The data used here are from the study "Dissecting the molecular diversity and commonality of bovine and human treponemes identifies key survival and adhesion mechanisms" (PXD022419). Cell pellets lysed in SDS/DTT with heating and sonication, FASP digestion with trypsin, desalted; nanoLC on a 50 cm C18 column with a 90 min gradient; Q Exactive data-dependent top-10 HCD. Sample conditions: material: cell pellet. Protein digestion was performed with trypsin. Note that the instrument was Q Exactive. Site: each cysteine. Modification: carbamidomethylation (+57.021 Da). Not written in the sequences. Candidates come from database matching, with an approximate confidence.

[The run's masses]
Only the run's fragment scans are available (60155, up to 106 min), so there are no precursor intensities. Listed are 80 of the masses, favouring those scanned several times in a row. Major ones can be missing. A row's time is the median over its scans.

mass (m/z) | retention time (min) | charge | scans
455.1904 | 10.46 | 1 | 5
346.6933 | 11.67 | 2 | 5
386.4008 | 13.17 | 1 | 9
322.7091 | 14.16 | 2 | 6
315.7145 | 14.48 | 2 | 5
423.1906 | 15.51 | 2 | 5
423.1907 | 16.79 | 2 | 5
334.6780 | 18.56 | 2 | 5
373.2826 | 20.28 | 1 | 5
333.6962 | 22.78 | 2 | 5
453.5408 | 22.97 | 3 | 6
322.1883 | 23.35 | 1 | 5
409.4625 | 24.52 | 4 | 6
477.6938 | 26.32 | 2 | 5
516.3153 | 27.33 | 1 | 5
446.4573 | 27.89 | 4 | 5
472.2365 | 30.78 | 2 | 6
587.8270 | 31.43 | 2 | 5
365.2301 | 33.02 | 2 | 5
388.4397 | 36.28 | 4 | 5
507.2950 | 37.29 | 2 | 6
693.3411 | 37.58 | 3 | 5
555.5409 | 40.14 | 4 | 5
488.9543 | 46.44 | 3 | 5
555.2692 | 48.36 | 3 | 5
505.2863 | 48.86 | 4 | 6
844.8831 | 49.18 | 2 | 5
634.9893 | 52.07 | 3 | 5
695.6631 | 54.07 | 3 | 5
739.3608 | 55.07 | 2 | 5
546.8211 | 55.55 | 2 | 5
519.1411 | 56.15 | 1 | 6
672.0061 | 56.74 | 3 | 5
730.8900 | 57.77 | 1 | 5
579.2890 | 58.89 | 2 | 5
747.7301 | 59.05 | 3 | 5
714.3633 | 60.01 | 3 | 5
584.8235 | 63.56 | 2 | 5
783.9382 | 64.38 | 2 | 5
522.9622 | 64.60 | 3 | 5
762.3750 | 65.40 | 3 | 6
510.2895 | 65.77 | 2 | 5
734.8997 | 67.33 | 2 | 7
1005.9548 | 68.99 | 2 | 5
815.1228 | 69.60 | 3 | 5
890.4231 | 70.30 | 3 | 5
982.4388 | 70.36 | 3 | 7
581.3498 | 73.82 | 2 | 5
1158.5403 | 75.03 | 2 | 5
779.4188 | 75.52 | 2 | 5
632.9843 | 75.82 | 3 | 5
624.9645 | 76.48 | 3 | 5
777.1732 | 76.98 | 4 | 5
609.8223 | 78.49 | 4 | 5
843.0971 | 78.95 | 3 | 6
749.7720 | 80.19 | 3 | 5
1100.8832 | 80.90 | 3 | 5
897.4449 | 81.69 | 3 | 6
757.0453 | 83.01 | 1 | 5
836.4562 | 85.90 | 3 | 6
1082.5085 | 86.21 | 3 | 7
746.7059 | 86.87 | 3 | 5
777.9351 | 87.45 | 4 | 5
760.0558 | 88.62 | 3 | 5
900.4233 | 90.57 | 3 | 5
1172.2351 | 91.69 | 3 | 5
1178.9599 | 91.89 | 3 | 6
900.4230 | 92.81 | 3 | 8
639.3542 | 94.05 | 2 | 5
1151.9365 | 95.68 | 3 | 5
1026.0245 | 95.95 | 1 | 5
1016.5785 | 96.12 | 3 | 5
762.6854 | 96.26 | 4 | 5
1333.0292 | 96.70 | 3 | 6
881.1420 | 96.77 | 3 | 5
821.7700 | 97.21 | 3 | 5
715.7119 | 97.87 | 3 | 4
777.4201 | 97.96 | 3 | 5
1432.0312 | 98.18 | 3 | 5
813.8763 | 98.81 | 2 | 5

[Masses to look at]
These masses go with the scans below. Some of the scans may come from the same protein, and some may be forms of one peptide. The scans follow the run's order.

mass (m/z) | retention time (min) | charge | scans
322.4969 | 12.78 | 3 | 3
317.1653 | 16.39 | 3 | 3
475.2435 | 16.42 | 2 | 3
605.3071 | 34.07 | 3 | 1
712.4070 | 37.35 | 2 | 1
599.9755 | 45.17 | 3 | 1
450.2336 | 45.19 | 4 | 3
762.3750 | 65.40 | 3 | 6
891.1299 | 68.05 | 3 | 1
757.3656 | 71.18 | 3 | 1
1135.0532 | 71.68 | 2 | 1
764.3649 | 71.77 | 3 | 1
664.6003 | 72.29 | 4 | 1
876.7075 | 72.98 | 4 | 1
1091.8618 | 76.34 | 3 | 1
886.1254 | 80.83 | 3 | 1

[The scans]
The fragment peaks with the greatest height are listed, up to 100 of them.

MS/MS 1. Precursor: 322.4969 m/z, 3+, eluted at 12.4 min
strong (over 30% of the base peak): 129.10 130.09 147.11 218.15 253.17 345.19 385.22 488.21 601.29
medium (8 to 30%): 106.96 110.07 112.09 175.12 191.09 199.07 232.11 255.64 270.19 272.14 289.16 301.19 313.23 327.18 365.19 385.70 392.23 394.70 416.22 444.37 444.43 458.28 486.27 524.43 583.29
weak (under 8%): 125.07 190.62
Annotated peaks: y1 +K 147.11 | y2 +A 218.15 | y3 +M[Oxidation] 365.19 | b2 +IR 270.19 | b3 +D 385.22 | b4 +T 486.27 | b5 +D 601.29 | y1-H2O 129.10 | y1-NH3 130.09 | y3-CH4SO 301.19 | y4-CH4SO 416.22 | b2-NH3 253.17 | a4 458.28 | internal RD 272.14 | internal RDTD 488.21 | R-NH3 immonium 112.09
Best match: IRDTDM[Oxidation]AK
Probability: 99%
Other contenders: none

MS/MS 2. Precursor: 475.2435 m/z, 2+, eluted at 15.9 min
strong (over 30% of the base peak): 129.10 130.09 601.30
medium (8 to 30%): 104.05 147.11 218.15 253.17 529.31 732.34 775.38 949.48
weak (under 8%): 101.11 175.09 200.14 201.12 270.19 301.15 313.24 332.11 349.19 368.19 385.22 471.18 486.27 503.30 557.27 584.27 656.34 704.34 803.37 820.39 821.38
Relative to scan 1, the neutral mass is about 16.00 Da lighter. The peaks in common include that scan's b2, b3, b4, b5, y1 and y2. Shifted by that mass: scan 1's y3 to 349.19.
Annotated peaks: y1 +K 147.11 | y2 +A 218.15 | y3 +M 349.19 | b2 +IR 270.19 | b3 +D 385.22 | b4 +T 486.27 | b5 +D 601.30 | b5²⁺ 301.15 | b6 +M 732.34 | b7 +A 803.37 | y1-H2O 129.10 | y1-NH3 130.09 | y2-H2O 200.14 | y2-NH3 201.12 | b2-NH3 253.17 | b3-NH3 368.19 | b5-NH3 584.27 | a6 704.34 | a7 775.38 | precursor 949.48 | internal DTD 332.11 | K immonium 101.11 | M immonium 104.05
Best match: IRDTDMAK
Probability: 99%
Other contenders: none

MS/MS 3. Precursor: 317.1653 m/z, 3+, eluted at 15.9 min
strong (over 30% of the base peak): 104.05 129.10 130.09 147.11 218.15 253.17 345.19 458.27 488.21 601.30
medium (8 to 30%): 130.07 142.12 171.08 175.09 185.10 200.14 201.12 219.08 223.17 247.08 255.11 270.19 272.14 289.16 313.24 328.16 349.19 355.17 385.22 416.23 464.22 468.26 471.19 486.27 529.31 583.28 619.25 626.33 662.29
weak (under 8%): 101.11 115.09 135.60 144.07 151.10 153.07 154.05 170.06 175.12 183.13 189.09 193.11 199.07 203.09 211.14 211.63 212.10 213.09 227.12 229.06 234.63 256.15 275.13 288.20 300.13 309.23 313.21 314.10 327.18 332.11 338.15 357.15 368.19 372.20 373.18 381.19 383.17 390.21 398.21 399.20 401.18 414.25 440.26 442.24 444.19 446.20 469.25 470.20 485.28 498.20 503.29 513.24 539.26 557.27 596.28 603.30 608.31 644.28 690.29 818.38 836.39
The same neutral mass as scan 2, in a different charge state and at about the same time. The peaks in common include that scan's b2, b3, b4, b5, y1, y2 and y3.
Annotated peaks: y1 +K 147.11 | y2 +A 218.15 | y3 +M 349.19 | y4 +D 464.22 | y7 +RDT 836.39 | b2 +IR 270.19 | b2²⁺ 135.60 | b3 +D 385.22 | b3²⁺ 193.11 | b4 +T 486.27 | b5 +D 601.30 | y1-H2O 129.10 | y1-NH3 130.09 | y2-H2O 200.14 | y2-NH3 201.12 | y4-H2O 446.20 | y7-H2O 818.38 | b2-NH3 253.17 | b3-NH3 368.19 | b4-H2O 468.26 | b4-H2O²⁺ 234.63 | b5-H2O 583.28 | a4 458.27 | internal MA-CO 175.09 | internal MA 203.09 | internal DM-CO 219.08 | internal DM 247.08 | internal RD 272.14 | internal RDT-H2O 355.17 | internal RDT 373.18 | internal RDTD 488.21 | K immonium 101.11 | M immonium 104.05
Best match: IRDTDMAK
Probability: 99%
Other contenders: none

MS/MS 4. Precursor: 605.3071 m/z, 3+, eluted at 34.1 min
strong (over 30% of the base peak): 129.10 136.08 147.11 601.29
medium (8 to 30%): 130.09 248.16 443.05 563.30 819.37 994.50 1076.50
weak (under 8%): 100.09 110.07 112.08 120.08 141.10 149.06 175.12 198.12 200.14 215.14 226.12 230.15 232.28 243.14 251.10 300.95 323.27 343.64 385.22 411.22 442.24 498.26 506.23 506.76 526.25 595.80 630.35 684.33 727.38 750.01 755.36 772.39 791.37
Relative to scan 1, the neutral mass is about 848.43 Da heavier. Shared peaks include scan 1's b3, b5 and y1.
Annotated peaks: y1 +K 147.11 | y2 +T 248.16 | y3 +Y 411.22 | y4 +D 526.25 | b3 +IRD 385.22 | b5 +TD 601.29 | b7 +M[Oxidation]A 819.37 | b9 +KE 1076.50 | y1-H2O 129.10 | y1-NH3 130.09 | y2-H2O 230.15 | b6-CH4SO 684.33 | a7 791.37 | internal AK 200.14 | internal EI-CO 215.14 | internal EI 243.14 | Y immonium 136.08
Best match: IRDTDM[Oxidation]AKEIVDYTK
Probability: 99%
Other contenders: none

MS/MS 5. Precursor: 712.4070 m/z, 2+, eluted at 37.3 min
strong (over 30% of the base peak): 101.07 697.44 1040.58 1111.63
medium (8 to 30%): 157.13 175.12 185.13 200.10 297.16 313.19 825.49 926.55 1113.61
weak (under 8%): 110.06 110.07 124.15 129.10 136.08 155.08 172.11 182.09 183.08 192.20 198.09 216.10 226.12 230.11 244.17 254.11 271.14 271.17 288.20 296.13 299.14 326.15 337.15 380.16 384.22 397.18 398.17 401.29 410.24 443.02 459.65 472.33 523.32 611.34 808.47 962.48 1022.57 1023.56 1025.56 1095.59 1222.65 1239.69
Annotated peaks: y1 +R 175.12 | y2 +L 288.20 | y3 +I 401.29 | y4 +A 472.33 | y6 +PQ 697.44 | y7 +Q 825.49 | y8 +T 926.55 | y9 +N 1040.58 | y10 +A 1111.63 | y11 +Q 1239.69 | b2 +LA 185.13 | b3 +Q 313.19 | b4 +A 384.22 | y2-NH3 271.17 | y7-NH3 808.47 | y9-H2O 1022.57 | y9-NH3 1023.56 | y11-NH3 1222.65 | y11-H2O²⁺ 611.34 | a2 157.13 | internal AQ-CO 172.11 | internal NT-H2O 198.09 | internal AQ 200.10 | internal NT 216.10 | internal QP 226.12 | internal TQ 230.11 | internal AQA 271.14 | internal PQA 297.16 | internal PQAI 410.24
Best match: LAQANTQPQAILR
Probability: 99%
Other contenders: none

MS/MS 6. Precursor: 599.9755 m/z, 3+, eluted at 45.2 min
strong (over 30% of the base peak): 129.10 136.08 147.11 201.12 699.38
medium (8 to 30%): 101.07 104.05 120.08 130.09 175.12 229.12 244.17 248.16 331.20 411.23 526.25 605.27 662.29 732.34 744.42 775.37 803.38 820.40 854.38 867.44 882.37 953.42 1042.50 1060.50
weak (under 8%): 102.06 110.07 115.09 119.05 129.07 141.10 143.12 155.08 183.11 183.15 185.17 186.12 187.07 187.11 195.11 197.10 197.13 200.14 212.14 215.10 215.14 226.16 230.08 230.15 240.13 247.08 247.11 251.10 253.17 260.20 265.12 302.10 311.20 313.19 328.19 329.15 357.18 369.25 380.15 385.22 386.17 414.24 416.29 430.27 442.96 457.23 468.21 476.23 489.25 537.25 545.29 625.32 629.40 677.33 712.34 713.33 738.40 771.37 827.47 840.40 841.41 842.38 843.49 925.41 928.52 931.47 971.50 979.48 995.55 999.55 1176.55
Relative to scan 4, this peptide measures about 15.99 Da lighter. Recurring here: scan 4's b3, y1, y2, y3 and y4. Moved by the same mass: that scan's b7 to 803.38, b9 to 1060.50.
Annotated peaks: y1 +K 147.11 | y2 +T 248.16 | y3 +Y 411.23 | y4 +D 526.25 | y5 +V 625.32 | y6 +I 738.40 | y7 +E 867.44 | y8 +K 995.55 | b3 +IRD 385.22 | b6 +TDM 732.34 | b7 +A 803.38 | b8 +K 931.47 | b9 +E 1060.50 | y1-H2O 129.10 | y1-NH3 130.09 | y2-H2O 230.15 | b2-NH3 253.17 | b8-H2O²⁺ 457.23 | b9-H2O 1042.50 | a7 775.37 | internal IVD 328.19 | internal DYT 380.15 | E immonium 102.06 | M immonium 104.05 | Y immonium 136.08
Best match: IRDTDMAKEIVDYTK
Probability: 99%
Other contenders: none

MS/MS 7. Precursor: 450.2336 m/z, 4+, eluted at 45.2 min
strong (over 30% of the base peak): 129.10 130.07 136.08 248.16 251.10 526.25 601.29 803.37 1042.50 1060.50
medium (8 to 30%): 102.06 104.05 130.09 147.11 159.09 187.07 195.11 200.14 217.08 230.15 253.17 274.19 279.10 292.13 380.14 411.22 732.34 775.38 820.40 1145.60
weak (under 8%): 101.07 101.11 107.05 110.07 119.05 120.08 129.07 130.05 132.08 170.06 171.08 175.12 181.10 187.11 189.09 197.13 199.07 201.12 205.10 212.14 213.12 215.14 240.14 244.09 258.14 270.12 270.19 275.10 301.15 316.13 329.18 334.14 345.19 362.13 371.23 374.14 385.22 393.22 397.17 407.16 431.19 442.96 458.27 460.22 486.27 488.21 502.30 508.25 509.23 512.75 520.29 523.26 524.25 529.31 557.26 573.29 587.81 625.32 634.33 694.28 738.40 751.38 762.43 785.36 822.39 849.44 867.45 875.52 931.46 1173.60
The same neutral mass as scan 6, at another charge and at about the same time. The peaks in common include scan 6's b9, y1, y2, y3, y4, y5, y6 and y7.
Annotated peaks: y1 +K 147.11 | y2 +T 248.16 | y3 +Y 411.22 | y4 +D 526.25 | y5 +V 625.32 | y6 +I 738.40 | y7 +E 867.45 | b2 +IR 270.19 | b3 +D 385.22 | b4 +T 486.27 | b5 +D 601.29 | b5²⁺ 301.15 | b6 +M 732.34 | b7 +A 803.37 | b8 +K 931.46 | b9 +E 1060.50 | b10 +I 1173.60 | y1-H2O 129.10 | y1-NH3 130.09 | y2-H2O 230.15 | y3-H2O 393.22 | y7-H2O 849.44 | b2-NH3 253.17 | b7-H2O 785.36 | b9-H2O 1042.50 | a4 458.27 | a7 775.38 | a10 1145.60 | internal DT-CO 189.09 | internal DT-H2O 199.07 | internal AK 200.14 | internal DT 217.08 | internal KE-H2O 240.14 | internal DY-CO 251.10 | internal KE 258.14 | internal DY 279.10 | internal AKE 329.18 | internal DYT-H2O 362.13 | internal KEI 371.23 | internal DYT 380.14 | internal MAKE 460.22 | internal RDTD 488.21 | K immonium 101.11 | E immonium 102.06 | M immonium 104.05 | Y immonium 136.08
Best match: IRDTDMAKEIVDYTK
Probability: 99%
Other contenders: none

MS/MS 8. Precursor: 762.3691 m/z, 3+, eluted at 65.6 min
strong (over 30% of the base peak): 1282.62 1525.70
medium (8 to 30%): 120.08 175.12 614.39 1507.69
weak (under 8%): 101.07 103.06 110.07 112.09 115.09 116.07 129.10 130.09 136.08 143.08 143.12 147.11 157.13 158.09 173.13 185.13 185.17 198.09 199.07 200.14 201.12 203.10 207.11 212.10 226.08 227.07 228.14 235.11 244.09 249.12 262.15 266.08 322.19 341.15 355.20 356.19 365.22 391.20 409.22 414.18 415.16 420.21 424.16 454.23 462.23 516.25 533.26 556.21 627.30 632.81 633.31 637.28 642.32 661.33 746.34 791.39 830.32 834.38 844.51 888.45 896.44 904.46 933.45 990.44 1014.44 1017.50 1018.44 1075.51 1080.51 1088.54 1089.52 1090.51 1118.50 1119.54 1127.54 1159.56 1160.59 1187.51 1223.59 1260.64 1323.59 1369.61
Annotated peaks: y1 +R 175.12 | y2 +S 262.15 | y3 +E 391.20 | y4 +A 462.23 | y5 +A 533.26 | y6 +Q 661.33 | y8 +NL 888.45 | y9 +E 1017.50 | y10 +A 1088.54 | y11 +A 1159.56 | b3 +FEM[Oxidation] 424.16 | y1-NH3 158.09 | y5-NH3 516.25 | a2 249.12 | internal NLQ 356.19 | Q immonium 101.07 | R-NH3 immonium 112.09 | F immonium 120.08 | Y immonium 136.08
Best match: FEM[Oxidation]AYNGIAIAAENLQAAESR
Probability: 99%
Other contenders: none

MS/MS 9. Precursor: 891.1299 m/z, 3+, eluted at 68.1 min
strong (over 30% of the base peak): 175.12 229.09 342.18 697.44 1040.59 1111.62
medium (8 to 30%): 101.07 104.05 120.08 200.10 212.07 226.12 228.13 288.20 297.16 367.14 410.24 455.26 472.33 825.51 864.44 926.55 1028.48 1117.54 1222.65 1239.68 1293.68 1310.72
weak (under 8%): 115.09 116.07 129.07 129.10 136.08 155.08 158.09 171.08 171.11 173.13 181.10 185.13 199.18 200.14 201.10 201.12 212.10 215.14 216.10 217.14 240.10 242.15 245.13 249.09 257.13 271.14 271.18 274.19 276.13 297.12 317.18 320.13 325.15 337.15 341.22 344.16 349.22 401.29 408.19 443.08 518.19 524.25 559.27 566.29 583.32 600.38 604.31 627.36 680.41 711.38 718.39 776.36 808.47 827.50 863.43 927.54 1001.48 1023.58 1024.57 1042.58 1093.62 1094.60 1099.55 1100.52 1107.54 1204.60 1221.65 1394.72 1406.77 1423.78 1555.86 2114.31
Against scan 5, the neutral mass is about 1247.57 Da heavier. Shared peaks include that scan's y3, y4, y6, y7, y8, y9, y10 and y11.
Annotated peaks: y1 +R 175.12 | y2 +L 288.20 | y3 +I 401.29 | y4 +A 472.33 | y5 +Q 600.38 | y6 +P 697.44 | y6²⁺ 349.22 | y7 +Q 825.51 | y8 +T 926.55 | y9 +N 1040.59 | y10 +A 1111.62 | y11 +Q 1239.68 | y12 +A 1310.72 | y13 +L 1423.78 | b2 +NN 229.09 | b3 +I 342.18 | b4 +L 455.26 | b5 +Q 583.32 | b6 +Q 711.38 | b10 1117.54 | y1-NH3 158.09 | y2-NH3 271.18 | y6-NH3 680.41 | y7-NH3 808.47 | y10-H2O 1093.62 | y10-NH3 1094.60 | y11-H2O 1221.65 | y11-NH3 1222.65 | y12-NH3 1293.68 | y13-NH3 1406.77 | b2-NH3 212.07 | b3-NH3 325.15 | b5-NH3 566.29 | b9-H2O 1028.48 | b10-NH3 1100.52 | a2 201.10 | internal LA 185.13 | internal AQ 200.10 | internal NI-CO 200.14 | internal QS 216.10 | internal ML-CO 217.14 | internal QP 226.12 | internal NI 228.13 | internal LQ 242.15 | internal ML 245.13 | internal TM[Oxidation] 249.09 | internal QQ 257.13 | internal AQA 271.14 | internal PQA 297.16 | internal TM[Oxidation]A 320.13 | internal NIL 341.22 | internal QQS 344.16 | internal PQAI 410.24 | Q immonium 101.07 | M immonium 104.05
Best match: NNILQQSTM[Oxidation]AMLAQANTQPQAILR
Probability: 99%
Other contenders: none

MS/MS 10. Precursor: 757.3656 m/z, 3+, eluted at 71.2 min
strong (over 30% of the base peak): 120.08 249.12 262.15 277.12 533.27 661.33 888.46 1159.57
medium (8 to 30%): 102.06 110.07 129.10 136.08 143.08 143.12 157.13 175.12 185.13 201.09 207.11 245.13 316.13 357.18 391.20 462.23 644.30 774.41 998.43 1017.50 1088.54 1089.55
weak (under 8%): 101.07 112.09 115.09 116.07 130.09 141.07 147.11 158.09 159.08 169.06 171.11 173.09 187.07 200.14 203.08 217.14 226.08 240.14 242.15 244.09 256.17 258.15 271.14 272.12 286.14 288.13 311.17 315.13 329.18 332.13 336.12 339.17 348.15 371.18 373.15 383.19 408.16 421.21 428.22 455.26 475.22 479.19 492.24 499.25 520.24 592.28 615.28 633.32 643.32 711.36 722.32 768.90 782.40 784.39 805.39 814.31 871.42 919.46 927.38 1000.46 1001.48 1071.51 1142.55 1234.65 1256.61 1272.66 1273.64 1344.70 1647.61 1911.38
Against scan 8, the neutral mass is about 15.01 Da lighter. The peaks in common include that scan's y3, y4, y5, y6, y8, y9, y10 and y11.
Annotated peaks: y1 +R 175.12 | y2 +S 262.15 | y3 +E 391.20 | y4 +A 462.23 | y5 +A 533.27 | y6 +Q 661.33 | y7 +L 774.41 | y8 +N 888.46 | y9 +E 1017.50 | y10 +A 1088.54 | y11 +A 1159.57 | y12 +I 1272.66 | b2 +FE 277.12 | b3 +M 408.16 | b4 +A 479.19 | b7 +YN[Deamidated]G 814.31 | b9 +IA 998.43 | y1-NH3 158.09 | y2-NH3 245.13 | y6-H2O 643.32 | y6-NH3 644.30 | y10-NH3 1071.51 | y11-NH3 1142.55 | a2 249.12 | internal AA-CO 115.09 | internal AA 143.08 | internal GI-CO 143.12 | internal IA-CO 157.13 | internal GI 171.11 | internal AE-CO 173.09 | internal IA 185.13 | internal AE 201.09 | internal MA 203.08 | internal EN-H2O 226.08 | internal LQ 242.15 | internal EN 244.09 | internal AIA 256.17 | internal QAA 271.14 | internal AAE 272.12 | internal N[Deamidated]GI 286.14 | internal AEN 315.13 | internal EMA 332.13 | internal YN[Deamidated]G 336.12 | internal ENL-H2O 339.17 | internal ENL 357.18 | internal AENL 428.22 | Q immonium 101.07 | E immonium 102.06 | R-NH3 immonium 112.09 | F immonium 120.08 | Y immonium 136.08
Best match: FEMAYN[Deamidated]GIAIAAENLQAAESR
Probability: 95%
Other contenders: none

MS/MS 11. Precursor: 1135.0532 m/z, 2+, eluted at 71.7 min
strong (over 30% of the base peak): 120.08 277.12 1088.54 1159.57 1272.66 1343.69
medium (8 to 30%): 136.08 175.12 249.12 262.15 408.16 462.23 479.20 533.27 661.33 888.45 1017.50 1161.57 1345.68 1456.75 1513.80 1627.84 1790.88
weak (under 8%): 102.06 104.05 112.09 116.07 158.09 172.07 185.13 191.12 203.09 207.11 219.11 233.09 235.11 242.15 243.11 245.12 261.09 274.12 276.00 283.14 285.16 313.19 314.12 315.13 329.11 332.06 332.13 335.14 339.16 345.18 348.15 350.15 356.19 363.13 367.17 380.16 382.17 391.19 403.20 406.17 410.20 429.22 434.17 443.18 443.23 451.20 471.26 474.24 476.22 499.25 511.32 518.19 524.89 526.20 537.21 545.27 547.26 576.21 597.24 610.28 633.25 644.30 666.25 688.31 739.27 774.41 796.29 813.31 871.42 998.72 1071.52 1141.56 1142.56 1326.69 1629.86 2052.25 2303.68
Against scan 10, the neutral mass is about 0.98 Da lighter. Recurring here: scan 10's y5, y6, y7, y8, y9, y10, y11 and y12.
Annotated peaks: y1 +R 175.12 | y2 +S 262.15 | y3 +E 391.19 | y4 +A 462.23 | y5 +A 533.27 | y6 +Q 661.33 | y7 +L 774.41 | y8 +N 888.45 | y9 +E 1017.50 | y10 +A 1088.54 | y11 +A 1159.57 | y12 +I 1272.66 | y13 +A 1343.69 | y15 +GI 1513.80 | y16 +N 1627.84 | y17 +Y 1790.88 | b2 +FE 277.12 | b3 +M 408.16 | b4 +A 479.20 | y1-NH3 158.09 | y2-NH3 245.12 | y6-NH3 644.30 | y8-NH3 871.42 | y10-NH3 1071.52 | y11-H2O 1141.56 | y11-NH3 1142.56 | b6-NH3 739.27 | b7-NH3 796.29 | a2 249.12 | a3 380.16 | a4 451.20 | internal NG 172.07 | internal IA 185.13 | internal MA 203.09 | internal AY-CO 207.11 | internal AY 235.11 | internal LQ 242.15 | internal EM 261.09 | internal NGI 285.16 | internal LQA 313.19 | internal EMA-H2O 314.12 | internal AEN 315.13 | internal EMA 332.13 | internal YNG 335.14 | internal NLQ 356.19 | internal AYNG 406.17 | E immonium 102.06 | M immonium 104.05 | R-NH3 immonium 112.09 | F immonium 120.08 | Y immonium 136.08
Best match: FEMAYNGIAIAAENLQAAESR
Probability: 99%
Other contenders: none

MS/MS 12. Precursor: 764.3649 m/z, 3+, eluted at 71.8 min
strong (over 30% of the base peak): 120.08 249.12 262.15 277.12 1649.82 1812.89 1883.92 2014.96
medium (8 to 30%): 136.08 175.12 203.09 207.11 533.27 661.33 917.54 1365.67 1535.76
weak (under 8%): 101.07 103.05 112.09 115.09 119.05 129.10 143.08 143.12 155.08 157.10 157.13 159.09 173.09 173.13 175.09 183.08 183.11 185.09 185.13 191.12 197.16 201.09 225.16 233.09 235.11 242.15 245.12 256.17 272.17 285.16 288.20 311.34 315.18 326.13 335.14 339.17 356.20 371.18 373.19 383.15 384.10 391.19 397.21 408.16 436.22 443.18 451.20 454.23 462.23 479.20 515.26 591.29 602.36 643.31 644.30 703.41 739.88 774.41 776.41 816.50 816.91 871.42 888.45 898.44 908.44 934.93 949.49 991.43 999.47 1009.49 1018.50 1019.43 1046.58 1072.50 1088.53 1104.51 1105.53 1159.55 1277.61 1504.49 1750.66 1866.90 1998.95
Annotated peaks: -
Best match: no confident match

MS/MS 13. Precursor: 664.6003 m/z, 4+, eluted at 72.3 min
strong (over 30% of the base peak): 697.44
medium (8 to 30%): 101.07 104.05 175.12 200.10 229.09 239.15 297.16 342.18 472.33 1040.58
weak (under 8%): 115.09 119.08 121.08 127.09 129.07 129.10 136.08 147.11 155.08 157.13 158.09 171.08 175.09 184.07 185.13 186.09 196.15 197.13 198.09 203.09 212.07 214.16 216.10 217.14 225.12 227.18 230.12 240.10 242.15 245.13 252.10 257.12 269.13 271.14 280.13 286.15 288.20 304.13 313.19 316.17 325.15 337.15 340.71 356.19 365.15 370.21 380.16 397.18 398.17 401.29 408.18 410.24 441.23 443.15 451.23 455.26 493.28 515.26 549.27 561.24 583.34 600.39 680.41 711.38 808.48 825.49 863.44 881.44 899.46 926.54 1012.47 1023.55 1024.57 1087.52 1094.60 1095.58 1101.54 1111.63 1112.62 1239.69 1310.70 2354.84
Compared with scan 9, this peptide measures about 16.00 Da lighter. Shared peaks include scan 9's y4, y5, y6, y7, y8, y9, y10 and y11. Shifted by that mass: that scan's b10 to 1101.54.
Annotated peaks: y1 +R 175.12 | y2 +L 288.20 | y3 +I 401.29 | y4 +A 472.33 | y5 +Q 600.39 | y6 +P 697.44 | y7 +Q 825.49 | y8 +T 926.54 | y9 +N 1040.58 | y10 +A 1111.63 | y11 +Q 1239.69 | b2 +NN 229.09 | b3 +I 342.18 | b4 +L 455.26 | b6 +QQ 711.38 | b8 +ST 899.46 | b10 +MA 1101.54 | y1-NH3 158.09 | y6-NH3 680.41 | y6-NH3²⁺ 340.71 | y7-NH3 808.48 | y9-NH3 1023.55 | y10-NH3 1094.60 | b2-NH3 212.07 | b3-NH3 325.15 | b8-H2O 881.44 | internal LA-CO 157.13 | internal MA-CO 175.09 | internal LA 185.13 | internal AN 186.09 | internal QS-H2O 198.09 | internal AQ 200.10 | internal MA 203.09 | internal LQ-CO 214.16 | internal QS 216.10 | internal ML-CO 217.14 | internal IL 227.18 | internal TQ 230.12 | internal LQ 242.15 | internal ML 245.13 | internal QQ 257.12 | internal AQA 271.14 | internal PQA 297.16 | internal TMA 304.13 | internal LAQ 313.19 | internal AML 316.17 | internal LQQ 370.21 | internal PQAI 410.24 | Q immonium 101.07 | M immonium 104.05
Best match: NNILQQSTMAMLAQANTQPQAILR
Probability: 99%
Other contenders: none

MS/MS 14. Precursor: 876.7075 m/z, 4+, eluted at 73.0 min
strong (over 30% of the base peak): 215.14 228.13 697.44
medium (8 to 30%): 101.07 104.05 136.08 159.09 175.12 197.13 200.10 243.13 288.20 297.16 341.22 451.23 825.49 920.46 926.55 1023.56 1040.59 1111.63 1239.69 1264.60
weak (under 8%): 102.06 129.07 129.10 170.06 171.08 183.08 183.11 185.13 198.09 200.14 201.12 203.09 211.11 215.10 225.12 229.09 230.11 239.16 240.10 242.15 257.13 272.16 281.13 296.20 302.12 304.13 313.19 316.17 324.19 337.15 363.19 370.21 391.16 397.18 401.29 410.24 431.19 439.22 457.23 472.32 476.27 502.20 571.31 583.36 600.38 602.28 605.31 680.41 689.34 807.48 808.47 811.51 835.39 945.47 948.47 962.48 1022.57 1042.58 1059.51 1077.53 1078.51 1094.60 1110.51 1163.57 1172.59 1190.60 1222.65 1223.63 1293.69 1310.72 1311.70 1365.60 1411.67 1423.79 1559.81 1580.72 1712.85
Against scan 13, this peptide measures about 848.43 Da heavier. Shared peaks include scan 13's y4, y5, y6, y7, y8, y9, y10 and y11. Moved by the same mass: scan 13's b2 to 1077.53 (b9 here), b3 to 1190.60 (b10 here), b6 to 1559.81 (b13 here).
Annotated peaks: y1 +R 175.12 | y2 +L 288.20 | y3 +I 401.29 | y4 +A 472.32 | y5 +Q 600.38 | y6 +P 697.44 | y7 +Q 825.49 | y8 +T 926.55 | y9 +N 1040.59 | y10 +A 1111.63 | y11 +Q 1239.69 | y12 +A 1310.72 | y13 +L 1423.79 | b2 +EI 243.13 | b4 +VD 457.23 | b9 1077.53 | b10 +I 1190.60 | b13 +LQQ 1559.81 | y5-NH3 583.36 | y6-NH3 680.41 | y7-NH3 808.47 | y9-H2O 1022.57 | y9-NH3 1023.56 | y10-NH3 1094.60 | y11-NH3 1222.65 | y12-NH3 1293.69 | b2-H2O 225.12 | b3-H2O 324.19 | b4-H2O 439.22 | b5-H2O 602.28 | b8-H2O 945.47 | b9-H2O 1059.51 | b10-H2O 1172.59 | a1 102.06 | a2 215.14 | internal LA 185.13 | internal AQ 200.10 | internal MA 203.09 | internal VD 215.10 | internal NN 229.09 | internal TQ 230.11 | internal LQ 242.15 | internal QQ 257.13 | internal PQA 297.16 | internal TMA 304.13 | internal LAQ 313.19 | internal AML 316.17 | internal LQQ 370.21 | internal STMA 391.16 | internal PQAI 410.24 | Q immonium 101.07 | M immonium 104.05 | Y immonium 136.08
Best match: EIVDYTKNNILQQSTMAMLAQANTQPQAILR
Probability: 99%
Other contenders: none
Probably co-isolated: LNLFTGWTDVELSEK (2+, m/z 876.45): b2 228.13 | b3 341.22 | y3 363.19 | y4 476.27 | y5 605.31 | y8 920.46 | y11 1264.60 | y12 1411.67

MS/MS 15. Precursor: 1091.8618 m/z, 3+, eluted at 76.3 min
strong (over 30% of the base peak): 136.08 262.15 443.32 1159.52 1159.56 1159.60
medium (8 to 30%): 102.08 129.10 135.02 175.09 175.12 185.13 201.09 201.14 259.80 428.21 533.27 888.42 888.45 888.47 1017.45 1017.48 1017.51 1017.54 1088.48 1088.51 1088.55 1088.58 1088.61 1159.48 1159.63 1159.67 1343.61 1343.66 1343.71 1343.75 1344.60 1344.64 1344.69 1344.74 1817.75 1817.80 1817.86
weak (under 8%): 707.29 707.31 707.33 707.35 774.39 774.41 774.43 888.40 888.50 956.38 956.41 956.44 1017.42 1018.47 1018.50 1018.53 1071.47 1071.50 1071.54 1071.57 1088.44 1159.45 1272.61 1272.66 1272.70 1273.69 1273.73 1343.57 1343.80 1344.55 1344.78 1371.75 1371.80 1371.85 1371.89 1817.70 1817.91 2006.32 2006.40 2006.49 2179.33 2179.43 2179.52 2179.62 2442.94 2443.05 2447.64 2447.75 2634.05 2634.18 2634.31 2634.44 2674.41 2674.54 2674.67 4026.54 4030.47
Relative to scan 8, this peptide measures about 988.48 Da heavier. Recurring here: scan 8's y1, y2, y5, y8, y9, y10 and y11.
Annotated peaks: y1 +R 175.12 | y2 +S 262.15 | y5 +AAE 533.27 | y7 +LQ 774.41 | y8 +N 888.45 | y9 +E 1017.48 | y10 +A 1088.55 | y11 +A 1159.56 | y12 +I 1272.66 | y13 +A 1343.71 | b5 428.21 | b16 1817.80 | y10-NH3 1071.50 | Y immonium 136.08
Best match: ADLGAYQNRFEM[Oxidation]AYNGIAIAAENLQAAESR
Probability: 90%
Other contenders: none

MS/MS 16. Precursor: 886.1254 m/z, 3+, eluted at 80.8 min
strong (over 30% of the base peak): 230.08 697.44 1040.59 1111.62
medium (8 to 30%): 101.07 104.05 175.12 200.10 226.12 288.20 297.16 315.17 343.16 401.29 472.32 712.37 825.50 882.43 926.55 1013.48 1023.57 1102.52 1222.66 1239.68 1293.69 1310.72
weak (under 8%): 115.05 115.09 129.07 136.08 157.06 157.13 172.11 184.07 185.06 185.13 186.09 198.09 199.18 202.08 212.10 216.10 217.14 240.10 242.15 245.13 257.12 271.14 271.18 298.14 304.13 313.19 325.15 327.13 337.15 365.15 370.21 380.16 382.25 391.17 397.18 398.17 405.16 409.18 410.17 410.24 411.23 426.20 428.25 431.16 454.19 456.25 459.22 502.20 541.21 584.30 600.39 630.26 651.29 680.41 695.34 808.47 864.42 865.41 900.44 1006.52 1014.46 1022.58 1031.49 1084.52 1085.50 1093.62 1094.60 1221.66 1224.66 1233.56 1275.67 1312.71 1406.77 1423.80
Compared with scan 13, this peptide measures about 0.98 Da heavier. The peaks in common include scan 13's y4, y5, y6, y7, y8, y9, y10 and y11. Shifted by that mass: that scan's b2 to 230.08, b3 to 343.16, b4 to 456.25, b6 to 712.37, b8 to 900.44.
Annotated peaks: y1 +R 175.12 | y2 +L 288.20 | y3 +I 401.29 | y4 +A 472.32 | y5 +Q 600.39 | y6 +P 697.44 | y7 +Q 825.50 | y8 +T 926.55 | y9 +N 1040.59 | y10 +A 1111.62 | y11 +Q 1239.68 | y12 +A 1310.72 | y13 +L 1423.80 | b2 +NN[Deamidated] 230.08 | b3 +I 343.16 | b4 +L 456.25 | b5 +Q 584.30 | b6 +Q 712.37 | b8 +ST 900.44 | b9 +M 1031.49 | b10 +A 1102.52 | b11 +M 1233.56 | y2-NH3 271.18 | y6-NH3 680.41 | y7-NH3 808.47 | y9-H2O 1022.58 | y9-NH3 1023.57 | y10-H2O 1093.62 | y10-NH3 1094.60 | y11-H2O 1221.66 | y11-NH3 1222.66 | y12-NH3 1293.69 | y13-NH3 1406.77 | b3-H2O 325.15 | b6-NH3 695.34 | b8-H2O 882.43 | b9-H2O 1013.48 | b9-NH3 1014.46 | b10-H2O 1084.52 | b10-NH3 1085.50 | a2 202.08 | a3 315.17 | a4 428.25 | internal LA-CO 157.13 | internal AQ-CO 172.11 | internal LA 185.13 | internal AN 186.09 | internal QS-H2O 198.09 | internal AQ 200.10 | internal QS 216.10 | internal ML-CO 217.14 | internal QP 226.12 | internal LQ 242.15 | internal ML 245.13 | internal QQ 257.12 | internal PQA 297.16 | internal TMA 304.13 | internal LAQ 313.19 | internal LQQ 370.21 | internal STMA 391.17 | internal PQAI 410.24 | M immonium 104.05
Best match: NN[Deamidated]ILQQSTMAMLAQANTQPQAILR
Probability: 65%
Other contenders: N[Deamidated]NILQQSTMAMLAQANTQPQAILR 35%
Positional isomers that this scan does not fully resolve.

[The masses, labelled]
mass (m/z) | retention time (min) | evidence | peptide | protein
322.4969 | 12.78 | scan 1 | IRDTDM[Oxidation]AK | flaB
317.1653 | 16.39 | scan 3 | IRDTDMAK | flaB
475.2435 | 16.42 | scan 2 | IRDTDMAK | flaB
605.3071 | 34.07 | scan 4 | IRDTDM[Oxidation]AKEIVDYTK | flaB
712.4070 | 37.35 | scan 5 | LAQANTQPQAILR | flaB
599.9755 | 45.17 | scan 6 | IRDTDMAKEIVDYTK | flaB
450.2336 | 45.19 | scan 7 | IRDTDMAKEIVDYTK | flaB
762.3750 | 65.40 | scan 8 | FEM[Oxidation]AYNGIAIAAENLQAAESR | flaB
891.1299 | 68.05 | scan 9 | NNILQQSTM[Oxidation]AMLAQANTQPQAILR | flaB
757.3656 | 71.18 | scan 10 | FEMAYN[Deamidated]GIAIAAENLQAAESR | flaB
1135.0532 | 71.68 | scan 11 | FEMAYNGIAIAAENLQAAESR | flaB
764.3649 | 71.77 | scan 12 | unknown | -
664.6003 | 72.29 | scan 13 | NNILQQSTMAMLAQANTQPQAILR | flaB
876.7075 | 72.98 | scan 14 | EIVDYTKNNILQQSTMAMLAQANTQPQAILR | flaB
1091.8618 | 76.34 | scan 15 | ADLGAYQNRFEM[Oxidation]AYNGIAIAAENLQAAESR | flaB
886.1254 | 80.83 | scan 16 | NN[Deamidated]ILQQSTMAMLAQANTQPQAILR (site uncertain) | flaB

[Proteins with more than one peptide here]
- Scans 1, 2, 3, 4, 5, 6, 7, 8, 9, 10, 11, 13, 14, 15 and 16: 7 peptides of Flagellin (flaB, A0A0B7GXE1, Treponema phagedenis). These scans cover residues 214-282 of its 285 residues.